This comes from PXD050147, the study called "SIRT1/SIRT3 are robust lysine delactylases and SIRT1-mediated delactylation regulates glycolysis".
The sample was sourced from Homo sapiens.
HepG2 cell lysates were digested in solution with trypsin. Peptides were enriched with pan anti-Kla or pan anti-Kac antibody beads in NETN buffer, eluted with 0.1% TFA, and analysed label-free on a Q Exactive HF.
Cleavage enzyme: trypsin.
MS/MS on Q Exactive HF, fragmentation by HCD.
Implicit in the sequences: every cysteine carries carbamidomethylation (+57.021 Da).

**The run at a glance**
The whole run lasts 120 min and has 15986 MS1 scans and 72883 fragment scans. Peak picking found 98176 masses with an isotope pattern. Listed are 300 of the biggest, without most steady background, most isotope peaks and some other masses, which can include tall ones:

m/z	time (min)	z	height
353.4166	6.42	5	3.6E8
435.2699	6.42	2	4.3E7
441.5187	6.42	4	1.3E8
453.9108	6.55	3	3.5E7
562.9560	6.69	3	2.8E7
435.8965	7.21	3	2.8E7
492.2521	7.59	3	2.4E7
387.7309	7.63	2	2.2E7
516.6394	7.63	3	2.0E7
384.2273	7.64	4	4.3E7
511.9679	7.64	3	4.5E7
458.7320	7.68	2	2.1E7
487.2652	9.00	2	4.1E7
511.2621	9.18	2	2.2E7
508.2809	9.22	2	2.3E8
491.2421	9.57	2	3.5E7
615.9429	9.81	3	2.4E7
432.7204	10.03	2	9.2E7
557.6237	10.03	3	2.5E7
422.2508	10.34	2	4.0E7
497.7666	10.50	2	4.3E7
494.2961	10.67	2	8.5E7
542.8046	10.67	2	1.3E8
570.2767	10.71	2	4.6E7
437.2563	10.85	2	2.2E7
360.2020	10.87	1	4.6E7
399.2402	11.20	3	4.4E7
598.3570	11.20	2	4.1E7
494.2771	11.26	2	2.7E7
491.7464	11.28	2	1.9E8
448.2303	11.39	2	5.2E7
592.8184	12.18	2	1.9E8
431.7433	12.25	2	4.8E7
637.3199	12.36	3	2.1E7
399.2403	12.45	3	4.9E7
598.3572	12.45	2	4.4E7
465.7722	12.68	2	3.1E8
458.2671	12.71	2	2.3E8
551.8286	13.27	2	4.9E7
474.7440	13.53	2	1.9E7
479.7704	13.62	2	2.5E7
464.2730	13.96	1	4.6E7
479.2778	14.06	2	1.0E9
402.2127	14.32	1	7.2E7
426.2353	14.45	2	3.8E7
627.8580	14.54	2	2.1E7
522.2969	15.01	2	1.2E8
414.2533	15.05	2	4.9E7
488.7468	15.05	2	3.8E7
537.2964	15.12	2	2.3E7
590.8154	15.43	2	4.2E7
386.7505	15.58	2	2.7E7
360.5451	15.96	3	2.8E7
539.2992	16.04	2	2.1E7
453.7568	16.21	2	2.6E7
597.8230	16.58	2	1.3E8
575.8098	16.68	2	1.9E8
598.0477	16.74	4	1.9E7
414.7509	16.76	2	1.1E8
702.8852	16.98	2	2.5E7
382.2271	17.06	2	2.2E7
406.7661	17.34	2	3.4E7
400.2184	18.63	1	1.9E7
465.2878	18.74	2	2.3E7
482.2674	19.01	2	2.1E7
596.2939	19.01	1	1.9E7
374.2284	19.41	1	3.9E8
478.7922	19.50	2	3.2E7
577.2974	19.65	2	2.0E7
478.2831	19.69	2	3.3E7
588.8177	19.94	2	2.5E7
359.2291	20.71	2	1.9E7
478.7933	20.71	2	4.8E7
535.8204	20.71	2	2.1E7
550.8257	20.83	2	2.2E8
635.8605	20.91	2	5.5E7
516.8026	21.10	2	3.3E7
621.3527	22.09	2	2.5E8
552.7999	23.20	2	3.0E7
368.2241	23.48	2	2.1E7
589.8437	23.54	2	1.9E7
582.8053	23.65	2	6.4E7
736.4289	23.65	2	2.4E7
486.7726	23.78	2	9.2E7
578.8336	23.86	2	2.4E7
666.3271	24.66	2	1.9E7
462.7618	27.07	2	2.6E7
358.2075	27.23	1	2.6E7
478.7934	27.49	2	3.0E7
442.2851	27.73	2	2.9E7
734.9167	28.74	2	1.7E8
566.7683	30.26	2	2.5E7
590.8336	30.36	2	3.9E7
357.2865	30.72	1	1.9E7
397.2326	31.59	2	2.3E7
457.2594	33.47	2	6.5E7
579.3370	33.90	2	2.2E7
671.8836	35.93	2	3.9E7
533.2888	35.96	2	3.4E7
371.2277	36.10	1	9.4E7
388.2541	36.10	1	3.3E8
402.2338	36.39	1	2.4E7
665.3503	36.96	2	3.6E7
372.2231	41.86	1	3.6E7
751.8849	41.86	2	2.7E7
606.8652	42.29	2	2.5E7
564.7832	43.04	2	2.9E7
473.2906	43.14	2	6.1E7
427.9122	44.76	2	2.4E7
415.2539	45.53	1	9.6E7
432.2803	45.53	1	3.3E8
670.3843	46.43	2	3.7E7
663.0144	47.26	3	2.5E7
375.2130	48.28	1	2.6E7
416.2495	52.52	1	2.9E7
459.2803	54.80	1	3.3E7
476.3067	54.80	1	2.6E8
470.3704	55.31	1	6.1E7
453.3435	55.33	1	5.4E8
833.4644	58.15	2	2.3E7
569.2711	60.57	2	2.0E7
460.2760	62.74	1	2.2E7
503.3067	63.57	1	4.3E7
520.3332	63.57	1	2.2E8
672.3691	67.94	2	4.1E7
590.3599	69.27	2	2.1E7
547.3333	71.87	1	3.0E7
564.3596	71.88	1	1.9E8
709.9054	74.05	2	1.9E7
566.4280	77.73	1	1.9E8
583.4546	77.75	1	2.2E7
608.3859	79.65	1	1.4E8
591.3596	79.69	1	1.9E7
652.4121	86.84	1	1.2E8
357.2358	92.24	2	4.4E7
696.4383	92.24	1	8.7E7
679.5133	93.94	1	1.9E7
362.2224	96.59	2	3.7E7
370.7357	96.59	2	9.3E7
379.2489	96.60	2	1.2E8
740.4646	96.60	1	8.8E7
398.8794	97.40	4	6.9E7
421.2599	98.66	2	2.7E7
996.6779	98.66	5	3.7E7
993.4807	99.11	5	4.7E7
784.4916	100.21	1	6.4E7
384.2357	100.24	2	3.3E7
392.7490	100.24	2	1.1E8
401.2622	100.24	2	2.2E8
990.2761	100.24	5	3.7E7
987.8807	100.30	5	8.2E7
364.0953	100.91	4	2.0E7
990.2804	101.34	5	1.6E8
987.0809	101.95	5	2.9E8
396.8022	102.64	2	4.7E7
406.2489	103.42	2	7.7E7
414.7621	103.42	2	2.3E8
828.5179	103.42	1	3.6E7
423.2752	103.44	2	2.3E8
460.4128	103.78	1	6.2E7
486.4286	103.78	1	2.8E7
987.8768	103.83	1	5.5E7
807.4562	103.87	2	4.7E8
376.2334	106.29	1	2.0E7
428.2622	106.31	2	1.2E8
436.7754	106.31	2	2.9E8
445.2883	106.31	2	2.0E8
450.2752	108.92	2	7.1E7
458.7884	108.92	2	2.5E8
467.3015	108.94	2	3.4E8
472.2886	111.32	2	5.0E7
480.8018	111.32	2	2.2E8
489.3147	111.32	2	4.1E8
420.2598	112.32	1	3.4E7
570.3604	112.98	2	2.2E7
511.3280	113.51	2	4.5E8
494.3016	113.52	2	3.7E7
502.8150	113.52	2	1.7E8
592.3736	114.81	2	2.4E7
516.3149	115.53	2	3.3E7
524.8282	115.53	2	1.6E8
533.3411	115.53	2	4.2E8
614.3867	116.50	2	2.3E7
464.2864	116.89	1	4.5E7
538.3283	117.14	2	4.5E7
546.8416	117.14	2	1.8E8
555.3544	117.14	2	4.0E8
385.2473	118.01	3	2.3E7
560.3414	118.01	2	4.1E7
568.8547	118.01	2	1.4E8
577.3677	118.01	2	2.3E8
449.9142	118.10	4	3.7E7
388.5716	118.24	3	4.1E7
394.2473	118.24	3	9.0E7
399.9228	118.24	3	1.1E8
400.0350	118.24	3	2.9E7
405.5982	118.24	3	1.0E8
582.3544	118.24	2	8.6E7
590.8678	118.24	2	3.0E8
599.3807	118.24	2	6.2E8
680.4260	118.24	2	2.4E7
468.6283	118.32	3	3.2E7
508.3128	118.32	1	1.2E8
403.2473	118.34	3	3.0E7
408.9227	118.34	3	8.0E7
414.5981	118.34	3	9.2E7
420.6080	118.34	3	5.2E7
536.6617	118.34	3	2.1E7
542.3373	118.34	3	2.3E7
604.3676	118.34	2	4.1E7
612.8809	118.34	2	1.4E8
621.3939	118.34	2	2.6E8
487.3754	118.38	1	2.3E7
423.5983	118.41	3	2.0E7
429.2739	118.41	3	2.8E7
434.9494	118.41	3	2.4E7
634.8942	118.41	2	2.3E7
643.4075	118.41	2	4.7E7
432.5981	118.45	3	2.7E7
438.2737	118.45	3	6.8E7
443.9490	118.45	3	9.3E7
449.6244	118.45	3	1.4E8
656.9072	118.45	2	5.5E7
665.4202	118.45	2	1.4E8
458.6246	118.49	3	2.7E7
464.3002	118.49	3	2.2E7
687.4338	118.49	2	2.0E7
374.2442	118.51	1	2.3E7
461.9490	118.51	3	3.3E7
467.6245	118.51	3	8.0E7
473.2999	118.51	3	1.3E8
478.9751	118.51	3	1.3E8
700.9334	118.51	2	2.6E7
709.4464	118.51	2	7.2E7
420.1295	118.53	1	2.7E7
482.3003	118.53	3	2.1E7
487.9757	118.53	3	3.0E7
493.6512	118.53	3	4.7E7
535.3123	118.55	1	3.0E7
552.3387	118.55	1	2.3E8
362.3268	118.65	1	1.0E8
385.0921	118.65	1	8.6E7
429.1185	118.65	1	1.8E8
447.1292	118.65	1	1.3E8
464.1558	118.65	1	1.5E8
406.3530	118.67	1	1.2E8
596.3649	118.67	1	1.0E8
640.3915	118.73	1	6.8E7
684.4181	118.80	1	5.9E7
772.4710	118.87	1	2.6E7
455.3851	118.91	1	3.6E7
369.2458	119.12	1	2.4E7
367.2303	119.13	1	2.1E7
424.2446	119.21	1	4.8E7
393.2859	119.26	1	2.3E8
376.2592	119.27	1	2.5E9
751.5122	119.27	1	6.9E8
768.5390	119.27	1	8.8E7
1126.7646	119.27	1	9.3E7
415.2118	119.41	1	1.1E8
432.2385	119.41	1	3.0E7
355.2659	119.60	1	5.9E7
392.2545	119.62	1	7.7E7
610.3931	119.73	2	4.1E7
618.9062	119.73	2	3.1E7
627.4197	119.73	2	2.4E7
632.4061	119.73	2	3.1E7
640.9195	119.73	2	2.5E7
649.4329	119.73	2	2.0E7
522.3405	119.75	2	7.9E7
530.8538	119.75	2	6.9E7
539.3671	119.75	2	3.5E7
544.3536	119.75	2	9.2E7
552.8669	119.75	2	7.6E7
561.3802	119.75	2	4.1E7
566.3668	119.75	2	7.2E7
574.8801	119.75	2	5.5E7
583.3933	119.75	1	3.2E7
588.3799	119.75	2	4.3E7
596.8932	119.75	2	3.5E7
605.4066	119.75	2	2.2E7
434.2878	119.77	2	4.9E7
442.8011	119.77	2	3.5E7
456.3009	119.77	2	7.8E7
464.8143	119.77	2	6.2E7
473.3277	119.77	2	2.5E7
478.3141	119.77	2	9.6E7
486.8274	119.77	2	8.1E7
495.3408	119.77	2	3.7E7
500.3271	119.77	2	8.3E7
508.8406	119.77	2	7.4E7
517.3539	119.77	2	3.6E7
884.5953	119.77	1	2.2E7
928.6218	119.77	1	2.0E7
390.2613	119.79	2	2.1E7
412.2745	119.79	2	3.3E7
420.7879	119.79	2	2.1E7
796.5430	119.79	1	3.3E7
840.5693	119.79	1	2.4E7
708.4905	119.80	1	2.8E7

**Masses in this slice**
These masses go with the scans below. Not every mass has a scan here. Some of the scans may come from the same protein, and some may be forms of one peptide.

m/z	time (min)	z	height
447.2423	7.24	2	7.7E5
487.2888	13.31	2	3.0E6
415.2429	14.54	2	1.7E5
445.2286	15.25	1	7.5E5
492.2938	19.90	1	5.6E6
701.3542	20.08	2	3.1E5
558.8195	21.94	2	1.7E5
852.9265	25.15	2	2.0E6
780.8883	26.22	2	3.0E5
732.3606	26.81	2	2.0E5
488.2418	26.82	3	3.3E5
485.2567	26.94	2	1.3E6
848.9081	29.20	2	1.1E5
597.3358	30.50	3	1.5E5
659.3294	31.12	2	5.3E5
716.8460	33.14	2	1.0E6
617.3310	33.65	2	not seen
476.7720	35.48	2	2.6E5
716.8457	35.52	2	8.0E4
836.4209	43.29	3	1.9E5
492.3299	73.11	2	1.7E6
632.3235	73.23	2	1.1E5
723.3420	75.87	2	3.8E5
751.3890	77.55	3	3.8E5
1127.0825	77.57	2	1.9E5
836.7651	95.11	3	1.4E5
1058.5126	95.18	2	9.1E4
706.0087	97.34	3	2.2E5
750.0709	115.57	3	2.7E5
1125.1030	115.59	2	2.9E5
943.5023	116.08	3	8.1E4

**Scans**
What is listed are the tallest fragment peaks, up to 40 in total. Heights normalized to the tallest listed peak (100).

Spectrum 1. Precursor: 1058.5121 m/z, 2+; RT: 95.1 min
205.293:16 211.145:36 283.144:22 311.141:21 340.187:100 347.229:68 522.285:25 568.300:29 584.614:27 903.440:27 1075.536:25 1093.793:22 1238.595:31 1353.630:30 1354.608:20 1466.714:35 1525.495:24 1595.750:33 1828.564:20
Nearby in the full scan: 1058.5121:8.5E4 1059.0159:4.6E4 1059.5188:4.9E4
Candidate peptides: {"FYPLEIDYGQDEEAVK[+72.0211]K": "less likely, 35%"}
Protein: Poly [ADP-ribose] polymerase 1 (PARP1, P09874), if the peptide is right
Assigned peaks:
  347.229 y2
  1075.536 y9
  1238.595 y10
  1353.630 y11
  1466.714 y12
  1595.750 y13
  903.440 y15(2+)
  311.141 b2
  283.144 a2
  211.145 int PL
  340.187 int PLE
  568.300 int PLEID

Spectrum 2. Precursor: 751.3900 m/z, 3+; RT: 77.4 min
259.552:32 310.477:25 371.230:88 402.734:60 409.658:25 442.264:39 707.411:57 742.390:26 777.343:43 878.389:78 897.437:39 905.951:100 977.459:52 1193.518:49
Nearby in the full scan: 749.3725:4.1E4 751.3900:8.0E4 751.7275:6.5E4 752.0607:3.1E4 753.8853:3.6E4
Candidate peptides: {"GLK[+72.0211]APPAPLAASEVTNSNSAER": "about even, 40%"}
Protein: Inner nuclear membrane protein Man1 (LEMD3, Q9Y2U8), if the peptide is right
Assigned peaks:
  777.343 y7
  878.389 y8
  977.459 y9
  1193.518 y11
  905.951 y18(2+)
  371.230 b3
  442.264 b4
  707.411 b7
  402.734 b8(2+)
  897.437 y18-NH3(2+)

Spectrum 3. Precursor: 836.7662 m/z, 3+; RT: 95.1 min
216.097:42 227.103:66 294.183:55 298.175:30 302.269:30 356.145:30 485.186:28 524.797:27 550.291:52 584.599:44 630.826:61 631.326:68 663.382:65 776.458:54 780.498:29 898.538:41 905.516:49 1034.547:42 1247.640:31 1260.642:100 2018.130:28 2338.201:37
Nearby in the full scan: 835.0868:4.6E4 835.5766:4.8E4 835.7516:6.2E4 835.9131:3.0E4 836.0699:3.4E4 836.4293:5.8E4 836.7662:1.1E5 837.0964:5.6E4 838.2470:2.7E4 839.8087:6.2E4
Candidate peptides: {"NTYNKPK[+72.0211]LSEPEEELLQQFK isolated at M+1": "less likely, 25%", "NTYNK[+72.0211]PKLSEPEEELLQQFK isolated at M+1": "less likely, 15%"}
Protein: Inner nuclear membrane protein Man1 (LEMD3, Q9Y2U8), if the peptide is right
Assigned peaks under the best match:
  294.183 y2
  550.291 y4
  663.382 y5
  776.458 y6
  905.516 y7
  1034.547 y8
  1260.642 y10
  630.826 y10(2+)
  216.097 b2
  1247.640 b10
  227.103 int EP
  298.175 int PK[+72.0211]
  356.145 int EPE
  485.186 int EPEE
  631.326 y10(2+) iso1

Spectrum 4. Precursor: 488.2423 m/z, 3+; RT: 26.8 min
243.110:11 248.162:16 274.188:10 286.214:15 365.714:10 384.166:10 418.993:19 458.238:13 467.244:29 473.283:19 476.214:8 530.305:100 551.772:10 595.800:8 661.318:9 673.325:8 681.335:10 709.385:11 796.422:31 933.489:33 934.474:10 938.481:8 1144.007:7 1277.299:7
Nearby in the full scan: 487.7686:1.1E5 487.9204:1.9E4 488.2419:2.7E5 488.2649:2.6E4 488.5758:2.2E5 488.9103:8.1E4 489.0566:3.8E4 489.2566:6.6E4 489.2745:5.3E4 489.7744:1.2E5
Candidate peptides: {"TGNAWHSK[+72.0211]NFTK": "more likely than not, 75%"}
Protein: Poly [ADP-ribose] polymerase 1 (PARP1, P09874), if the peptide is right
Assigned peaks:
  248.162 y2
  709.385 y5
  796.422 y6
  933.489 y7
  467.244 y7(2+)
  595.800 y9(2+)
  681.335 y11(2+)
  458.238 y7-H2O(2+)
  551.772 y8-NH3(2+)
  243.110 int GNA

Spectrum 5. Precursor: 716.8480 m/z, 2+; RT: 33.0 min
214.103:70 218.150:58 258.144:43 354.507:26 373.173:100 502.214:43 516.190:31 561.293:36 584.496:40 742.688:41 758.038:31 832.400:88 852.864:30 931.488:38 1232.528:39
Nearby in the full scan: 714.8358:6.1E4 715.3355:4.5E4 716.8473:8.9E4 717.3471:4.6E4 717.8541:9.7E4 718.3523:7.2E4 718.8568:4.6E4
Candidate peptides: {"K[+72.0211]GDEVDGVDEVAK": "more likely than not, 75%"}
Protein: Poly [ADP-ribose] polymerase 1 (PARP1, P09874), if the peptide is right
Assigned peaks:
  218.150 y2
  561.293 y5
  832.400 y8
  931.488 y9
  258.144 b2
  373.173 b3
  502.214 b4

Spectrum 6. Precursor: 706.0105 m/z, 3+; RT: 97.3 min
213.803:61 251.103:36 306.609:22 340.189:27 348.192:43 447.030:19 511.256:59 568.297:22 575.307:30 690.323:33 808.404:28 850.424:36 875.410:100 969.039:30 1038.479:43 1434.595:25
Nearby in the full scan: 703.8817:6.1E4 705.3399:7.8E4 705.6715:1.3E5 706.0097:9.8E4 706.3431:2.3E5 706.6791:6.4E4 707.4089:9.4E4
Candidate peptides: {"K[+72.0211]FYPLEIDYGQDEEAVK": "about even, 40%"}
Protein: Poly [ADP-ribose] polymerase 1 (PARP1, P09874), if the peptide is right
Assigned peaks:
  575.307 y5
  690.323 y6
  875.410 y8
  1038.479 y9
  348.192 b2
  511.256 b3
  850.424 b6
  340.189 int PLE
  568.297 int PLEID

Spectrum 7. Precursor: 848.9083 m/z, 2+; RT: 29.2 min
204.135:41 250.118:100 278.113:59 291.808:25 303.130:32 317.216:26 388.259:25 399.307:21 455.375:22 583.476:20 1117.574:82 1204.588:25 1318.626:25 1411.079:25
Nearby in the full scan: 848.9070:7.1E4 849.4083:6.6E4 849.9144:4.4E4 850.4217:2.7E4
Candidate peptides: {"NYTNSPEESSK[+72.0211]ALGK": "highly likely, 85%"}
Protein: Protein IMPACT (IMPACT, Q9P2X3)
Assigned peaks:
  204.135 y2
  317.216 y3
  388.259 y4
  1117.574 y10
  1204.588 y11
  1318.626 y12
  278.113 b2
  250.118 a2
  303.130 int TNS

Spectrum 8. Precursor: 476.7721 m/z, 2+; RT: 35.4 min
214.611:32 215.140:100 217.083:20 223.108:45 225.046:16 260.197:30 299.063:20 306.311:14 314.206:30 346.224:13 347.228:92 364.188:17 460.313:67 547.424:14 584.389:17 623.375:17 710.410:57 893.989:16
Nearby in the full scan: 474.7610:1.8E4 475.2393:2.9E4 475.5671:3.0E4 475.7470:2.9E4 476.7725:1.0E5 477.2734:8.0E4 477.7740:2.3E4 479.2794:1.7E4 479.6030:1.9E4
Candidate peptides: {"EISYLK[+72.0211]K": "more likely than not, 65%", "EISYLKK[+72.0211]": "less likely, 10%"}
Protein: Poly [ADP-ribose] polymerase 1 (PARP1, P09874), if the peptide is right
Assigned peaks under the best match:
  347.228 y2
  460.313 y3
  623.375 y4
  710.410 y5
  215.140 a2
  314.206 int LK[+72.0211]
  364.188 int ISY

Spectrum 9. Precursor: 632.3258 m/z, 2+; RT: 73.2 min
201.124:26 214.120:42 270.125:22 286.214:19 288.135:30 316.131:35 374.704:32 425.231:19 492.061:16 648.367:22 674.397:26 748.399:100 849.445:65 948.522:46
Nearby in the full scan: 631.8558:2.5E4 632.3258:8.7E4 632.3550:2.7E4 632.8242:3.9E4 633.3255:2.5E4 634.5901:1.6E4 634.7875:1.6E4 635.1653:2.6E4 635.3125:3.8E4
Candidate peptides: {"EWVTPK[+72.0211]EFR": "about even, 40%"}
Protein: Poly [ADP-ribose] polymerase 1 (PARP1, P09874), if the peptide is right
Assigned peaks:
  748.399 y5
  374.704 y5(2+)
  849.445 y6
  425.231 y6(2+)
  948.522 y7
  316.131 b2
  288.135 a2
  201.124 int VT

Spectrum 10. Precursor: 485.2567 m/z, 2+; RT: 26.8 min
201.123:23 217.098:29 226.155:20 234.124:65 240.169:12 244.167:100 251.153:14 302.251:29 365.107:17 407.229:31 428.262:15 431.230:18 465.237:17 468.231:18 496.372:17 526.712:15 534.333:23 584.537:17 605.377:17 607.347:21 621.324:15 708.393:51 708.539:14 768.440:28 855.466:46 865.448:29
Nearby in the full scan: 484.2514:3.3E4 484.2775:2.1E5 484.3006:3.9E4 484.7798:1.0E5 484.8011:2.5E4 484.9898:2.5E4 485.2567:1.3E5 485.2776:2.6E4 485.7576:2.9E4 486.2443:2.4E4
Candidate peptides: {"NFTK[+72.0211]YPK": "more likely than not, 75%"}
Protein: Poly [ADP-ribose] polymerase 1 (PARP1, P09874), if the peptide is right
Assigned peaks:
  244.167 y2
  407.229 y3
  607.347 y4
  708.393 y5
  855.466 y6
  226.155 y2-H2O
  234.124 a2
  465.237 int TK[+72.0211]Y

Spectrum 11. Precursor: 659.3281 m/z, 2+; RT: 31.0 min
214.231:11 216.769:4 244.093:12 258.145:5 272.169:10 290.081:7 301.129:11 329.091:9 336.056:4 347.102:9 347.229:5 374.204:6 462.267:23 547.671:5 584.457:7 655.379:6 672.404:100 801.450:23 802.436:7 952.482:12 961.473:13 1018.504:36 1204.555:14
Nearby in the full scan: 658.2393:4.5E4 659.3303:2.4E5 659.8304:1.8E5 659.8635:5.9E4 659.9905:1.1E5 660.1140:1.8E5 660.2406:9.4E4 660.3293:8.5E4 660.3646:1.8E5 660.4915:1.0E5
Candidate peptides: {"LGEGCEPISK[+72.0211]R": "highly likely, 90%"}
Protein: tRNA methyltransferase 10 homolog A (TRMT10A, Q8TBZ6)
Assigned peaks:
  462.267 y3
  672.404 y5
  801.450 y6
  961.473 y7
  1018.504 y8
  1204.555 y10
  655.379 y5-NH3
  244.093 int GEG
  290.081 int CE
  329.091 int EGC-H2O
  347.102 int EGC

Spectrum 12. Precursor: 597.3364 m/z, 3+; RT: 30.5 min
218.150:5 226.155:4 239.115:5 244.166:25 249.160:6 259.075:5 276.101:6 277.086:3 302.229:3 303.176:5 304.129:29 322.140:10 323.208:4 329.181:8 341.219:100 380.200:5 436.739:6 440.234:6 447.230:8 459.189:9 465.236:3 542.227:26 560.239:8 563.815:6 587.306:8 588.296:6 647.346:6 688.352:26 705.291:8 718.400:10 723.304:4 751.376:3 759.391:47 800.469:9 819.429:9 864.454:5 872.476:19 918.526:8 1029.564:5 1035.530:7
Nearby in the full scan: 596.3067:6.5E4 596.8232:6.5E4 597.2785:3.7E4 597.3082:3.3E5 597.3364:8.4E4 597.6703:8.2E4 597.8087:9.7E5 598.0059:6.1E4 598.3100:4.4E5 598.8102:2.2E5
Candidate peptides: {"THSKPLPPLTAK[+72.0211]SAGGR": "about even, 40%"}
Protein: Inner nuclear membrane protein Man1 (LEMD3, Q9Y2U8), if the peptide is right
Assigned peaks:
  447.230 y5
  647.346 y6
  819.429 y8
  1029.564 y10
  563.815 y11(2+)
  239.115 b2

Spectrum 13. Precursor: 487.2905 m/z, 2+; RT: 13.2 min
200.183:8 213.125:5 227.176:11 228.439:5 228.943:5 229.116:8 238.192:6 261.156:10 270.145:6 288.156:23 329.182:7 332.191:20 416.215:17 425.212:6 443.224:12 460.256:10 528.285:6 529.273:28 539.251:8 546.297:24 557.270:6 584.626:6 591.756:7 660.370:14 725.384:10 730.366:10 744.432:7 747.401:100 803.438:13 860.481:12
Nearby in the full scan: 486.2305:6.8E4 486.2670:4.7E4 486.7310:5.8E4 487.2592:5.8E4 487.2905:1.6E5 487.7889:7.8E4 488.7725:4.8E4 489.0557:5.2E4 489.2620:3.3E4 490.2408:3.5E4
Candidate peptides: {"LISK[+72.0211]QANK": "highly likely, 90%"}
Protein: E3 ubiquitin-protein ligase Hakai (CBLL1, Q75N03)
Assigned peaks:
  261.156 y2
  332.191 y3
  460.256 y4
  660.370 y5
  747.401 y6
  860.481 y7
  227.176 b2
  443.224 y4-NH3
  270.145 int SK[+72.0211]-H2O
  288.156 int SK[+72.0211]
  329.182 int K[+72.0211]Q
  416.215 int SK[+72.0211]Q

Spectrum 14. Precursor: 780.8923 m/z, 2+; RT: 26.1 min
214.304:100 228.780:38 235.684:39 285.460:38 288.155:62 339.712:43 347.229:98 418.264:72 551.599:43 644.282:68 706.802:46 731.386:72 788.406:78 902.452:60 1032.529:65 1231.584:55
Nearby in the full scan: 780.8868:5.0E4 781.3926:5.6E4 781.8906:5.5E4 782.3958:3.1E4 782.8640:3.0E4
Candidate peptides: {"KGDEVDGVDEVAK[+72.0211]K": "less likely, 35%"}
Protein: Poly [ADP-ribose] polymerase 1 (PARP1, P09874), if the peptide is right
Assigned peaks:
  347.229 y2
  418.264 y3
  1032.529 y9
  644.282 b6

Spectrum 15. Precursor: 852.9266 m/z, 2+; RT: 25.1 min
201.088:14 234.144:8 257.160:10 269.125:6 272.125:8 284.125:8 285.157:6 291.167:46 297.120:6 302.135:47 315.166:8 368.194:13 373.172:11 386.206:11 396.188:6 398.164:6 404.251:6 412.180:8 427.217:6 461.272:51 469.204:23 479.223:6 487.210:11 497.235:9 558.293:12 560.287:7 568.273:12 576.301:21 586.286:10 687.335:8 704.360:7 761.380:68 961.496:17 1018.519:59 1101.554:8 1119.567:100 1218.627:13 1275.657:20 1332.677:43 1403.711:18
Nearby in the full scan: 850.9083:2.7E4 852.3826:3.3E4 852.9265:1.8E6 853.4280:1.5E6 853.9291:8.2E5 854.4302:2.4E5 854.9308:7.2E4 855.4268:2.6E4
Candidate peptides: {"TAEAGGVTGK[+72.0211]GQDGIGSK": "more likely than not, 75%"}
Protein: Poly [ADP-ribose] polymerase 1 (PARP1, P09874), if the peptide is right
Assigned peaks:
  234.144 y2
  291.167 y3
  404.251 y4
  461.272 y5
  576.301 y6
  704.360 y7
  761.380 y8
  961.496 y9
  1018.519 y10
  1119.567 y11
  560.287 y11(2+)
  1218.627 y12
  1275.657 y13
  1332.677 y14
  1403.711 y15
  302.135 b3
  373.172 b4
  487.210 b6
  586.286 b7
  687.335 b8
  558.293 y6-H2O
  1101.554 y11-H2O
  284.125 b3-H2O
  412.180 b5-H2O
  469.204 b6-H2O
  568.273 b7-H2O
  201.088 int AE
  272.125 int AEA
  285.157 int AGGV
  315.166 int GK[+72.0211]G
  386.206 int K[+72.0211]GQ

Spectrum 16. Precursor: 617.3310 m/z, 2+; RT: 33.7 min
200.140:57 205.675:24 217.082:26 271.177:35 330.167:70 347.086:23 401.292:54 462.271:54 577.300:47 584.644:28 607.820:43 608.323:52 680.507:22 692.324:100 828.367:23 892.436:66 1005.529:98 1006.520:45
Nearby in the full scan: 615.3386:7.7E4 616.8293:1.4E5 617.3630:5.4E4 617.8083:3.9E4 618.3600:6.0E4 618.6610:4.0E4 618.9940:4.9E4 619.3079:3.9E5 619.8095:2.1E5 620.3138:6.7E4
Candidate peptides: {"QVLK[+72.0211]DDSLSR isolated at M+1": "highly likely, 90%"}
Protein: Inner nuclear membrane protein Man1 (LEMD3, Q9Y2U8)
Assigned peaks:
  462.271 y4
  577.300 y5
  692.324 y6
  892.436 y7
  1005.529 y8
  200.140 a2
  608.323 precursor-NH3(2+)

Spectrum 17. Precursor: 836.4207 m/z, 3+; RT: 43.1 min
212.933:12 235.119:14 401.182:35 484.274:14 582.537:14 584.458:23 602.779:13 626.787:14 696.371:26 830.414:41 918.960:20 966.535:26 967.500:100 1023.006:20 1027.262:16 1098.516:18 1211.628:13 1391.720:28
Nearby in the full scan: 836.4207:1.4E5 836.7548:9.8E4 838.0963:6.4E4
Candidate peptides: none found

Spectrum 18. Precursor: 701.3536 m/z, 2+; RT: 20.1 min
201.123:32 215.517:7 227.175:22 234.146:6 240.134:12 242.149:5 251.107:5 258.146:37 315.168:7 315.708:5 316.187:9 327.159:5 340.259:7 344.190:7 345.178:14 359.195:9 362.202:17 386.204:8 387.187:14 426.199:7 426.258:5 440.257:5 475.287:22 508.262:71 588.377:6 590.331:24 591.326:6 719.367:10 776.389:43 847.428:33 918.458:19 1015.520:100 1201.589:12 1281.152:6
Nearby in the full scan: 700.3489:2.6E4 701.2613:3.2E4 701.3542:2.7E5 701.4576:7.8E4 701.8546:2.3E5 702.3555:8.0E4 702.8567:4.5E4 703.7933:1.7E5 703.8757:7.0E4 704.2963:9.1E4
Candidate peptides: {"SLGEPAAGEGSAK[+72.0211]R": "highly likely, 85%"}
Protein: Ribonuclease P protein subunit p25 (RPP25, Q9BUL9)
Assigned peaks:
  590.331 y5
  719.367 y6
  776.389 y7
  847.428 y8
  918.458 y9
  1015.520 y10
  508.262 y10(2+)
  1201.589 y12
  201.123 b2
  258.146 b3
  387.187 b4
  240.134 b3-H2O
  359.195 a4
  426.199 int PAAGE

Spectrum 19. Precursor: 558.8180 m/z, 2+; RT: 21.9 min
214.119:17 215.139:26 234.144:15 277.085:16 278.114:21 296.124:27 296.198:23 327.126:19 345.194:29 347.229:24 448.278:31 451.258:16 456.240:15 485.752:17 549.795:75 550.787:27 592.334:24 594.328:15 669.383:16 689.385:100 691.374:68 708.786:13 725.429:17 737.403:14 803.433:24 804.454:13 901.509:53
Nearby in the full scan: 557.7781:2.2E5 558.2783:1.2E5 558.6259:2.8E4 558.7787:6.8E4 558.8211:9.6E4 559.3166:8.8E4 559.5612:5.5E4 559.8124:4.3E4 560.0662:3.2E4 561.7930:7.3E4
Candidate peptides: {"LTVNPGTK[+72.0211]SK": "highly likely, 85%"}
Protein: Poly [ADP-ribose] polymerase 1 (PARP1, P09874)
Assigned peaks:
  234.144 y2
  592.334 y5
  689.385 y6
  345.194 y6(2+)
  803.433 y7
  215.139 b2
  296.198 b3-H2O

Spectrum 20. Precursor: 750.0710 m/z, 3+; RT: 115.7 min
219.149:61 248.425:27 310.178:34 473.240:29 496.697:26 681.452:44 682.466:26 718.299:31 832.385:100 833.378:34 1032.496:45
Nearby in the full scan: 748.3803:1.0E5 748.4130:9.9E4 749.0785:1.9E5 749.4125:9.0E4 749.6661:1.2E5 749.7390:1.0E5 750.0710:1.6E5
Candidate peptides: {"VFSATLGLVDIVK[+72.0211]GTNSYYK isolated at M+1": "about even, 40%"}
Protein: Poly [ADP-ribose] polymerase 1 (PARP1, P09874), if the peptide is right
Assigned peaks:
  310.178 y2
  473.240 y3
  832.385 y7
  1032.496 y8
  219.149 a2

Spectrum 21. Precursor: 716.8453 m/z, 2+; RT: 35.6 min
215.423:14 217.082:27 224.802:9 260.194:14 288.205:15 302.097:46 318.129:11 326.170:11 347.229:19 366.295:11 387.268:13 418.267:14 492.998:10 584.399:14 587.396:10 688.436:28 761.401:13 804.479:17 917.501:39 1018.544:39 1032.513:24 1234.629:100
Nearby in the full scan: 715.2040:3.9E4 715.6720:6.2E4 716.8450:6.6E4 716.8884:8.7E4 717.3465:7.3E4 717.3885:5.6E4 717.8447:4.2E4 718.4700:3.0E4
Candidate peptides: {"GDEVDGVDEVAK[+72.0211]K": "more likely than not, 75%"}
Protein: Poly [ADP-ribose] polymerase 1 (PARP1, P09874), if the peptide is right
Assigned peaks:
  347.229 y2
  418.267 y3
  761.401 y6
  917.501 y8
  1032.513 y9
  302.097 b3

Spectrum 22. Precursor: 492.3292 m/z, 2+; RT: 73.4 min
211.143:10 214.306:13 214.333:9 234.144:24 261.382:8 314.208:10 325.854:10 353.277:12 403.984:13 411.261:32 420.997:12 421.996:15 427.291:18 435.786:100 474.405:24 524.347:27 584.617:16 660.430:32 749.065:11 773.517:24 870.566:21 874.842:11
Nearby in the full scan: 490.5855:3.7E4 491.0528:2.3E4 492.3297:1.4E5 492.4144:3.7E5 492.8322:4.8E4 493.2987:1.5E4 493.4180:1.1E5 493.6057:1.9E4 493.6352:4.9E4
Candidate peptides: {"IPIK[+72.0211]LISK": "highly likely, 90%"}
Protein: E3 ubiquitin-protein ligase Hakai (CBLL1, Q75N03)
Assigned peaks:
  234.144 y2
  660.430 y5
  773.517 y6
  870.566 y7
  435.786 y7(2+)
  211.143 b2
  524.347 b4
  314.208 int IK[+72.0211]
  411.261 int PIK[+72.0211]
  427.291 int IK[+72.0211]L

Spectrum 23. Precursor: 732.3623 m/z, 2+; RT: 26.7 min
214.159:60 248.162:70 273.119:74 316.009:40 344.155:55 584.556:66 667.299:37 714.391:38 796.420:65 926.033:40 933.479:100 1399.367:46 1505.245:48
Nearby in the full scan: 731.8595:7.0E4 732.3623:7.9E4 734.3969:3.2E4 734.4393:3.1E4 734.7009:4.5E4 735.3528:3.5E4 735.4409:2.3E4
Candidate peptides: {"TGNAWHSK[+72.0211]NFTK isolated at M+1": "about even, 40%"}
Protein: Poly [ADP-ribose] polymerase 1 (PARP1, P09874), if the peptide is right
Assigned peaks:
  248.162 y2
  796.420 y6
  933.479 y7
  273.119 b3
  344.155 b4
  667.299 b6

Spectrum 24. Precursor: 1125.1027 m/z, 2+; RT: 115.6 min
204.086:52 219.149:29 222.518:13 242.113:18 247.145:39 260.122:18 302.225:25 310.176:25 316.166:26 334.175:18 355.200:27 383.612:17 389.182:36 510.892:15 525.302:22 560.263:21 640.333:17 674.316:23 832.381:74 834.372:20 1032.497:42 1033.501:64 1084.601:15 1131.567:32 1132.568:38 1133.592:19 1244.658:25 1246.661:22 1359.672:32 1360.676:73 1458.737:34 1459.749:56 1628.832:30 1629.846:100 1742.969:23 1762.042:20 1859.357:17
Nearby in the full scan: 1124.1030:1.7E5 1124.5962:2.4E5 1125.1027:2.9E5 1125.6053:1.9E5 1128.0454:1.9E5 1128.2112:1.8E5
Candidate peptides: {"VFSATLGLVDIVK[+72.0211]GTNSYYK isolated at M+2": "highly likely, 90%"}
Protein: Poly [ADP-ribose] polymerase 1 (PARP1, P09874)
Assigned peaks:
  310.176 y2
  560.263 y4
  674.316 y5
  832.381 y7
  1032.497 y8
  1131.567 y9
  1244.658 y10
  1359.672 y11
  1458.737 y12
  1628.832 y14
  247.145 b2
  334.175 b3
  316.166 b3-H2O
  219.149 a2
  242.113 int SAT-H2O
  260.122 int SAT
  1033.501 y8 iso1
  1132.568 y9 iso1
  1360.676 y11 iso1
  1459.749 y12 iso1
  1629.846 y14 iso1

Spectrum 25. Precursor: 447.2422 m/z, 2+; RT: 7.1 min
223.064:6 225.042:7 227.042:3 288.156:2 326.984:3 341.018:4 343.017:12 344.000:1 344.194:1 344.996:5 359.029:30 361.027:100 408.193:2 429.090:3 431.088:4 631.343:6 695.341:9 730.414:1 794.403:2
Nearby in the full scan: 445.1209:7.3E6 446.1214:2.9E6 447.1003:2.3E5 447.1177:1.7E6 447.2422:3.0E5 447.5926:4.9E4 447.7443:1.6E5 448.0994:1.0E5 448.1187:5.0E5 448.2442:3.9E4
Candidate peptides: {"VVSK[+72.0211]M[+15.9949]NK": "less likely, 35%"}
Protein: Transcription and mRNA export factor ENY2 (ENY2, Q9NPA8), if the peptide is right
Assigned peaks:
  408.193 y3
  695.341 y5
  794.403 y6
  344.194 y3-CH4SO
  631.343 y5-CH4SO
  730.414 y6-CH4SO

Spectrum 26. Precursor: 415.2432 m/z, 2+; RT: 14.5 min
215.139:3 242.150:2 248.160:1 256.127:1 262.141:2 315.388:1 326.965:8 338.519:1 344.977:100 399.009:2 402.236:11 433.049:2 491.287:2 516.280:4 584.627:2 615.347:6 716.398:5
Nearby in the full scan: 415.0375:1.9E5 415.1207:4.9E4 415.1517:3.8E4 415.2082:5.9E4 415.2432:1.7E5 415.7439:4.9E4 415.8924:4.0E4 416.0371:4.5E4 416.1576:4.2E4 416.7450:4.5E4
Against scan 19, this peptide measures about 287.15 Da lighter. Recurring here: scan 19's b2. Moved by the same mass: scan 19's y6 to 402.236 (y4 here), y7 to 516.280 (y5 here).
Candidate peptides: {"LTVNPGTK": "almost certain, 99%"}
Protein: Poly [ADP-ribose] polymerase 1 (PARP1, P09874)
Assigned peaks:
  248.160 y2
  402.236 y4
  516.280 y5
  615.347 y6
  716.398 y7
  215.139 b2

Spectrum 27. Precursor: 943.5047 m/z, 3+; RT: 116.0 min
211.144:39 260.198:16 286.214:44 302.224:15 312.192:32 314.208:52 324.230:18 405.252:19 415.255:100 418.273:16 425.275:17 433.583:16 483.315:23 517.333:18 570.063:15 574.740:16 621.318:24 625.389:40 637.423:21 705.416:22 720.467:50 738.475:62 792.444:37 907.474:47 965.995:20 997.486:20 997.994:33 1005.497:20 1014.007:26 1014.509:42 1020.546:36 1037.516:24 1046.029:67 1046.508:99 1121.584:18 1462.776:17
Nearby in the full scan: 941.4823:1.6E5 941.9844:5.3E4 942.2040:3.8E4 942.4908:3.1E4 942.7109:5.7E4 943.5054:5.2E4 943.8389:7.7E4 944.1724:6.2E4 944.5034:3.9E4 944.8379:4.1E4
Candidate peptides: {"K[+72.0211]LTPLLPPPLTDM[+15.9949]DSTLDSSTGSLLK": "about even, 40%"}
Protein: Inner nuclear membrane protein Man1 (LEMD3, Q9Y2U8), if the peptide is right
Assigned peaks:
  260.198 y2
  517.333 y5
  705.416 y7
  792.444 y8
  907.474 y9
  1020.546 y10
  997.486 y19(2+)
  1046.029 y20(2+)
  314.208 b2
  415.255 b3
  625.389 b5
  738.475 b6
  418.273 b7(2+)
  1014.007 y20-CH4SO(2+)
  1037.516 y20-NH3(2+)
  720.467 b6-H2O
  286.214 a2
  211.144 int PL
  312.192 int LTP
  324.230 int PLL
  405.252 int LPPP
  425.275 int LTPL
  997.994 y19(2+) iso1
  1014.509 y20-CH4SO(2+) iso1

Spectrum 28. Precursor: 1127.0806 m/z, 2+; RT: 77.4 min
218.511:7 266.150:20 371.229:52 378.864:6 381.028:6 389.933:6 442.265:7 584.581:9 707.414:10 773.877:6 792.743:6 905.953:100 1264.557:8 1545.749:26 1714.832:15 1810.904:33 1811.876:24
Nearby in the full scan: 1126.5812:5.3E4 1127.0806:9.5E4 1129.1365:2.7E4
Candidate peptides: {"GLK[+72.0211]APPAPLAASEVTNSNSAER isolated at M+1": "about even, 40%"}
Protein: Inner nuclear membrane protein Man1 (LEMD3, Q9Y2U8), if the peptide is right
Assigned peaks:
  1264.557 y12
  1545.749 y15
  1810.904 y18
  905.953 y18(2+)
  371.229 b3
  442.265 b4
  707.414 b7
  266.150 int APP

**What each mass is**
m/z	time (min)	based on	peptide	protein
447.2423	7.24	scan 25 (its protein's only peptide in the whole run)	VVSK[+72.0211]M[+15.9949]NK (only a guess)	ENY2, if the peptide is right (rests on one peptide)
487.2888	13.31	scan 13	LISK[+72.0211]QANK	CBLL1
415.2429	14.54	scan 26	LTVNPGTK	PARP1
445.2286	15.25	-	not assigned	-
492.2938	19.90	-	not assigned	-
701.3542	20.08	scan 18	SLGEPAAGEGSAK[+72.0211]R	RPP25
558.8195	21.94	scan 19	LTVNPGTK[+72.0211]SK	PARP1
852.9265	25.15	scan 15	TAEAGGVTGK[+72.0211]GQDGIGSK (uncertain)	PARP1, if the peptide is right
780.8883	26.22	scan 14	KGDEVDGVDEVAK[+72.0211]K (only a guess)	PARP1, if the peptide is right
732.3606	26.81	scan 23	TGNAWHSK[+72.0211]NFTK isolated at M+1 (only a guess)	PARP1, if the peptide is right
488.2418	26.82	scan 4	TGNAWHSK[+72.0211]NFTK (uncertain)	PARP1, if the peptide is right
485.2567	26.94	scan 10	NFTK[+72.0211]YPK (uncertain)	PARP1, if the peptide is right
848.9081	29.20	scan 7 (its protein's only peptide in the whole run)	NYTNSPEESSK[+72.0211]ALGK	IMPACT (rests on one peptide)
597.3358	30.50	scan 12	THSKPLPPLTAK[+72.0211]SAGGR (only a guess)	LEMD3, if the peptide is right
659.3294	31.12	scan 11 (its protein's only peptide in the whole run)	LGEGCEPISK[+72.0211]R	TRMT10A (rests on one peptide)
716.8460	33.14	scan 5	K[+72.0211]GDEVDGVDEVAK (uncertain)	PARP1, if the peptide is right
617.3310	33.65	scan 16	QVLK[+72.0211]DDSLSR isolated at M+1	LEMD3
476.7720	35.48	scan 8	EISYLK[+72.0211]K (uncertain)	PARP1, if the peptide is right
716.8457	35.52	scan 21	GDEVDGVDEVAK[+72.0211]K (uncertain)	PARP1, if the peptide is right
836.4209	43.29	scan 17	not assigned	-
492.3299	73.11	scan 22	IPIK[+72.0211]LISK	CBLL1
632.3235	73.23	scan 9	EWVTPK[+72.0211]EFR (only a guess)	PARP1, if the peptide is right
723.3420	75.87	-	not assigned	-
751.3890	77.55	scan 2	GLK[+72.0211]APPAPLAASEVTNSNSAER (only a guess)	LEMD3, if the peptide is right
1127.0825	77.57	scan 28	GLK[+72.0211]APPAPLAASEVTNSNSAER isolated at M+1 (only a guess)	LEMD3, if the peptide is right
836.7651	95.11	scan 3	NTYNKPK[+72.0211]LSEPEEELLQQFK isolated at M+1 (only a guess)	LEMD3, if the peptide is right
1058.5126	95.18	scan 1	FYPLEIDYGQDEEAVK[+72.0211]K (only a guess)	PARP1, if the peptide is right
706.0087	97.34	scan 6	K[+72.0211]FYPLEIDYGQDEEAVK (only a guess)	PARP1, if the peptide is right
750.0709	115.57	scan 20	VFSATLGLVDIVK[+72.0211]GTNSYYK isolated at M+1 (only a guess)	PARP1, if the peptide is right
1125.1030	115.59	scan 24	VFSATLGLVDIVK[+72.0211]GTNSYYK isolated at M+2	PARP1
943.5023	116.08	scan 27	K[+72.0211]LTPLLPPPLTDM[+15.9949]DSTLDSSTGSLLK (only a guess)	LEMD3, if the peptide is right

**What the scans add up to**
- Scans 13 and 22: 2 peptides of E3 ubiquitin-protein ligase Hakai (CBLL1, Q75N03). These scans cover residues 26-37 of its 491 residues.
- Scans 19, 24 and 26: 3 peptides of Poly [ADP-ribose] polymerase 1 (PARP1, P09874). These scans cover residues 552-571 and 655-664 of its 1014 residues. Scans 1, 4, 5, 6, 8, 9, 10, 14, 15, 20, 21 and 23 may belong here too.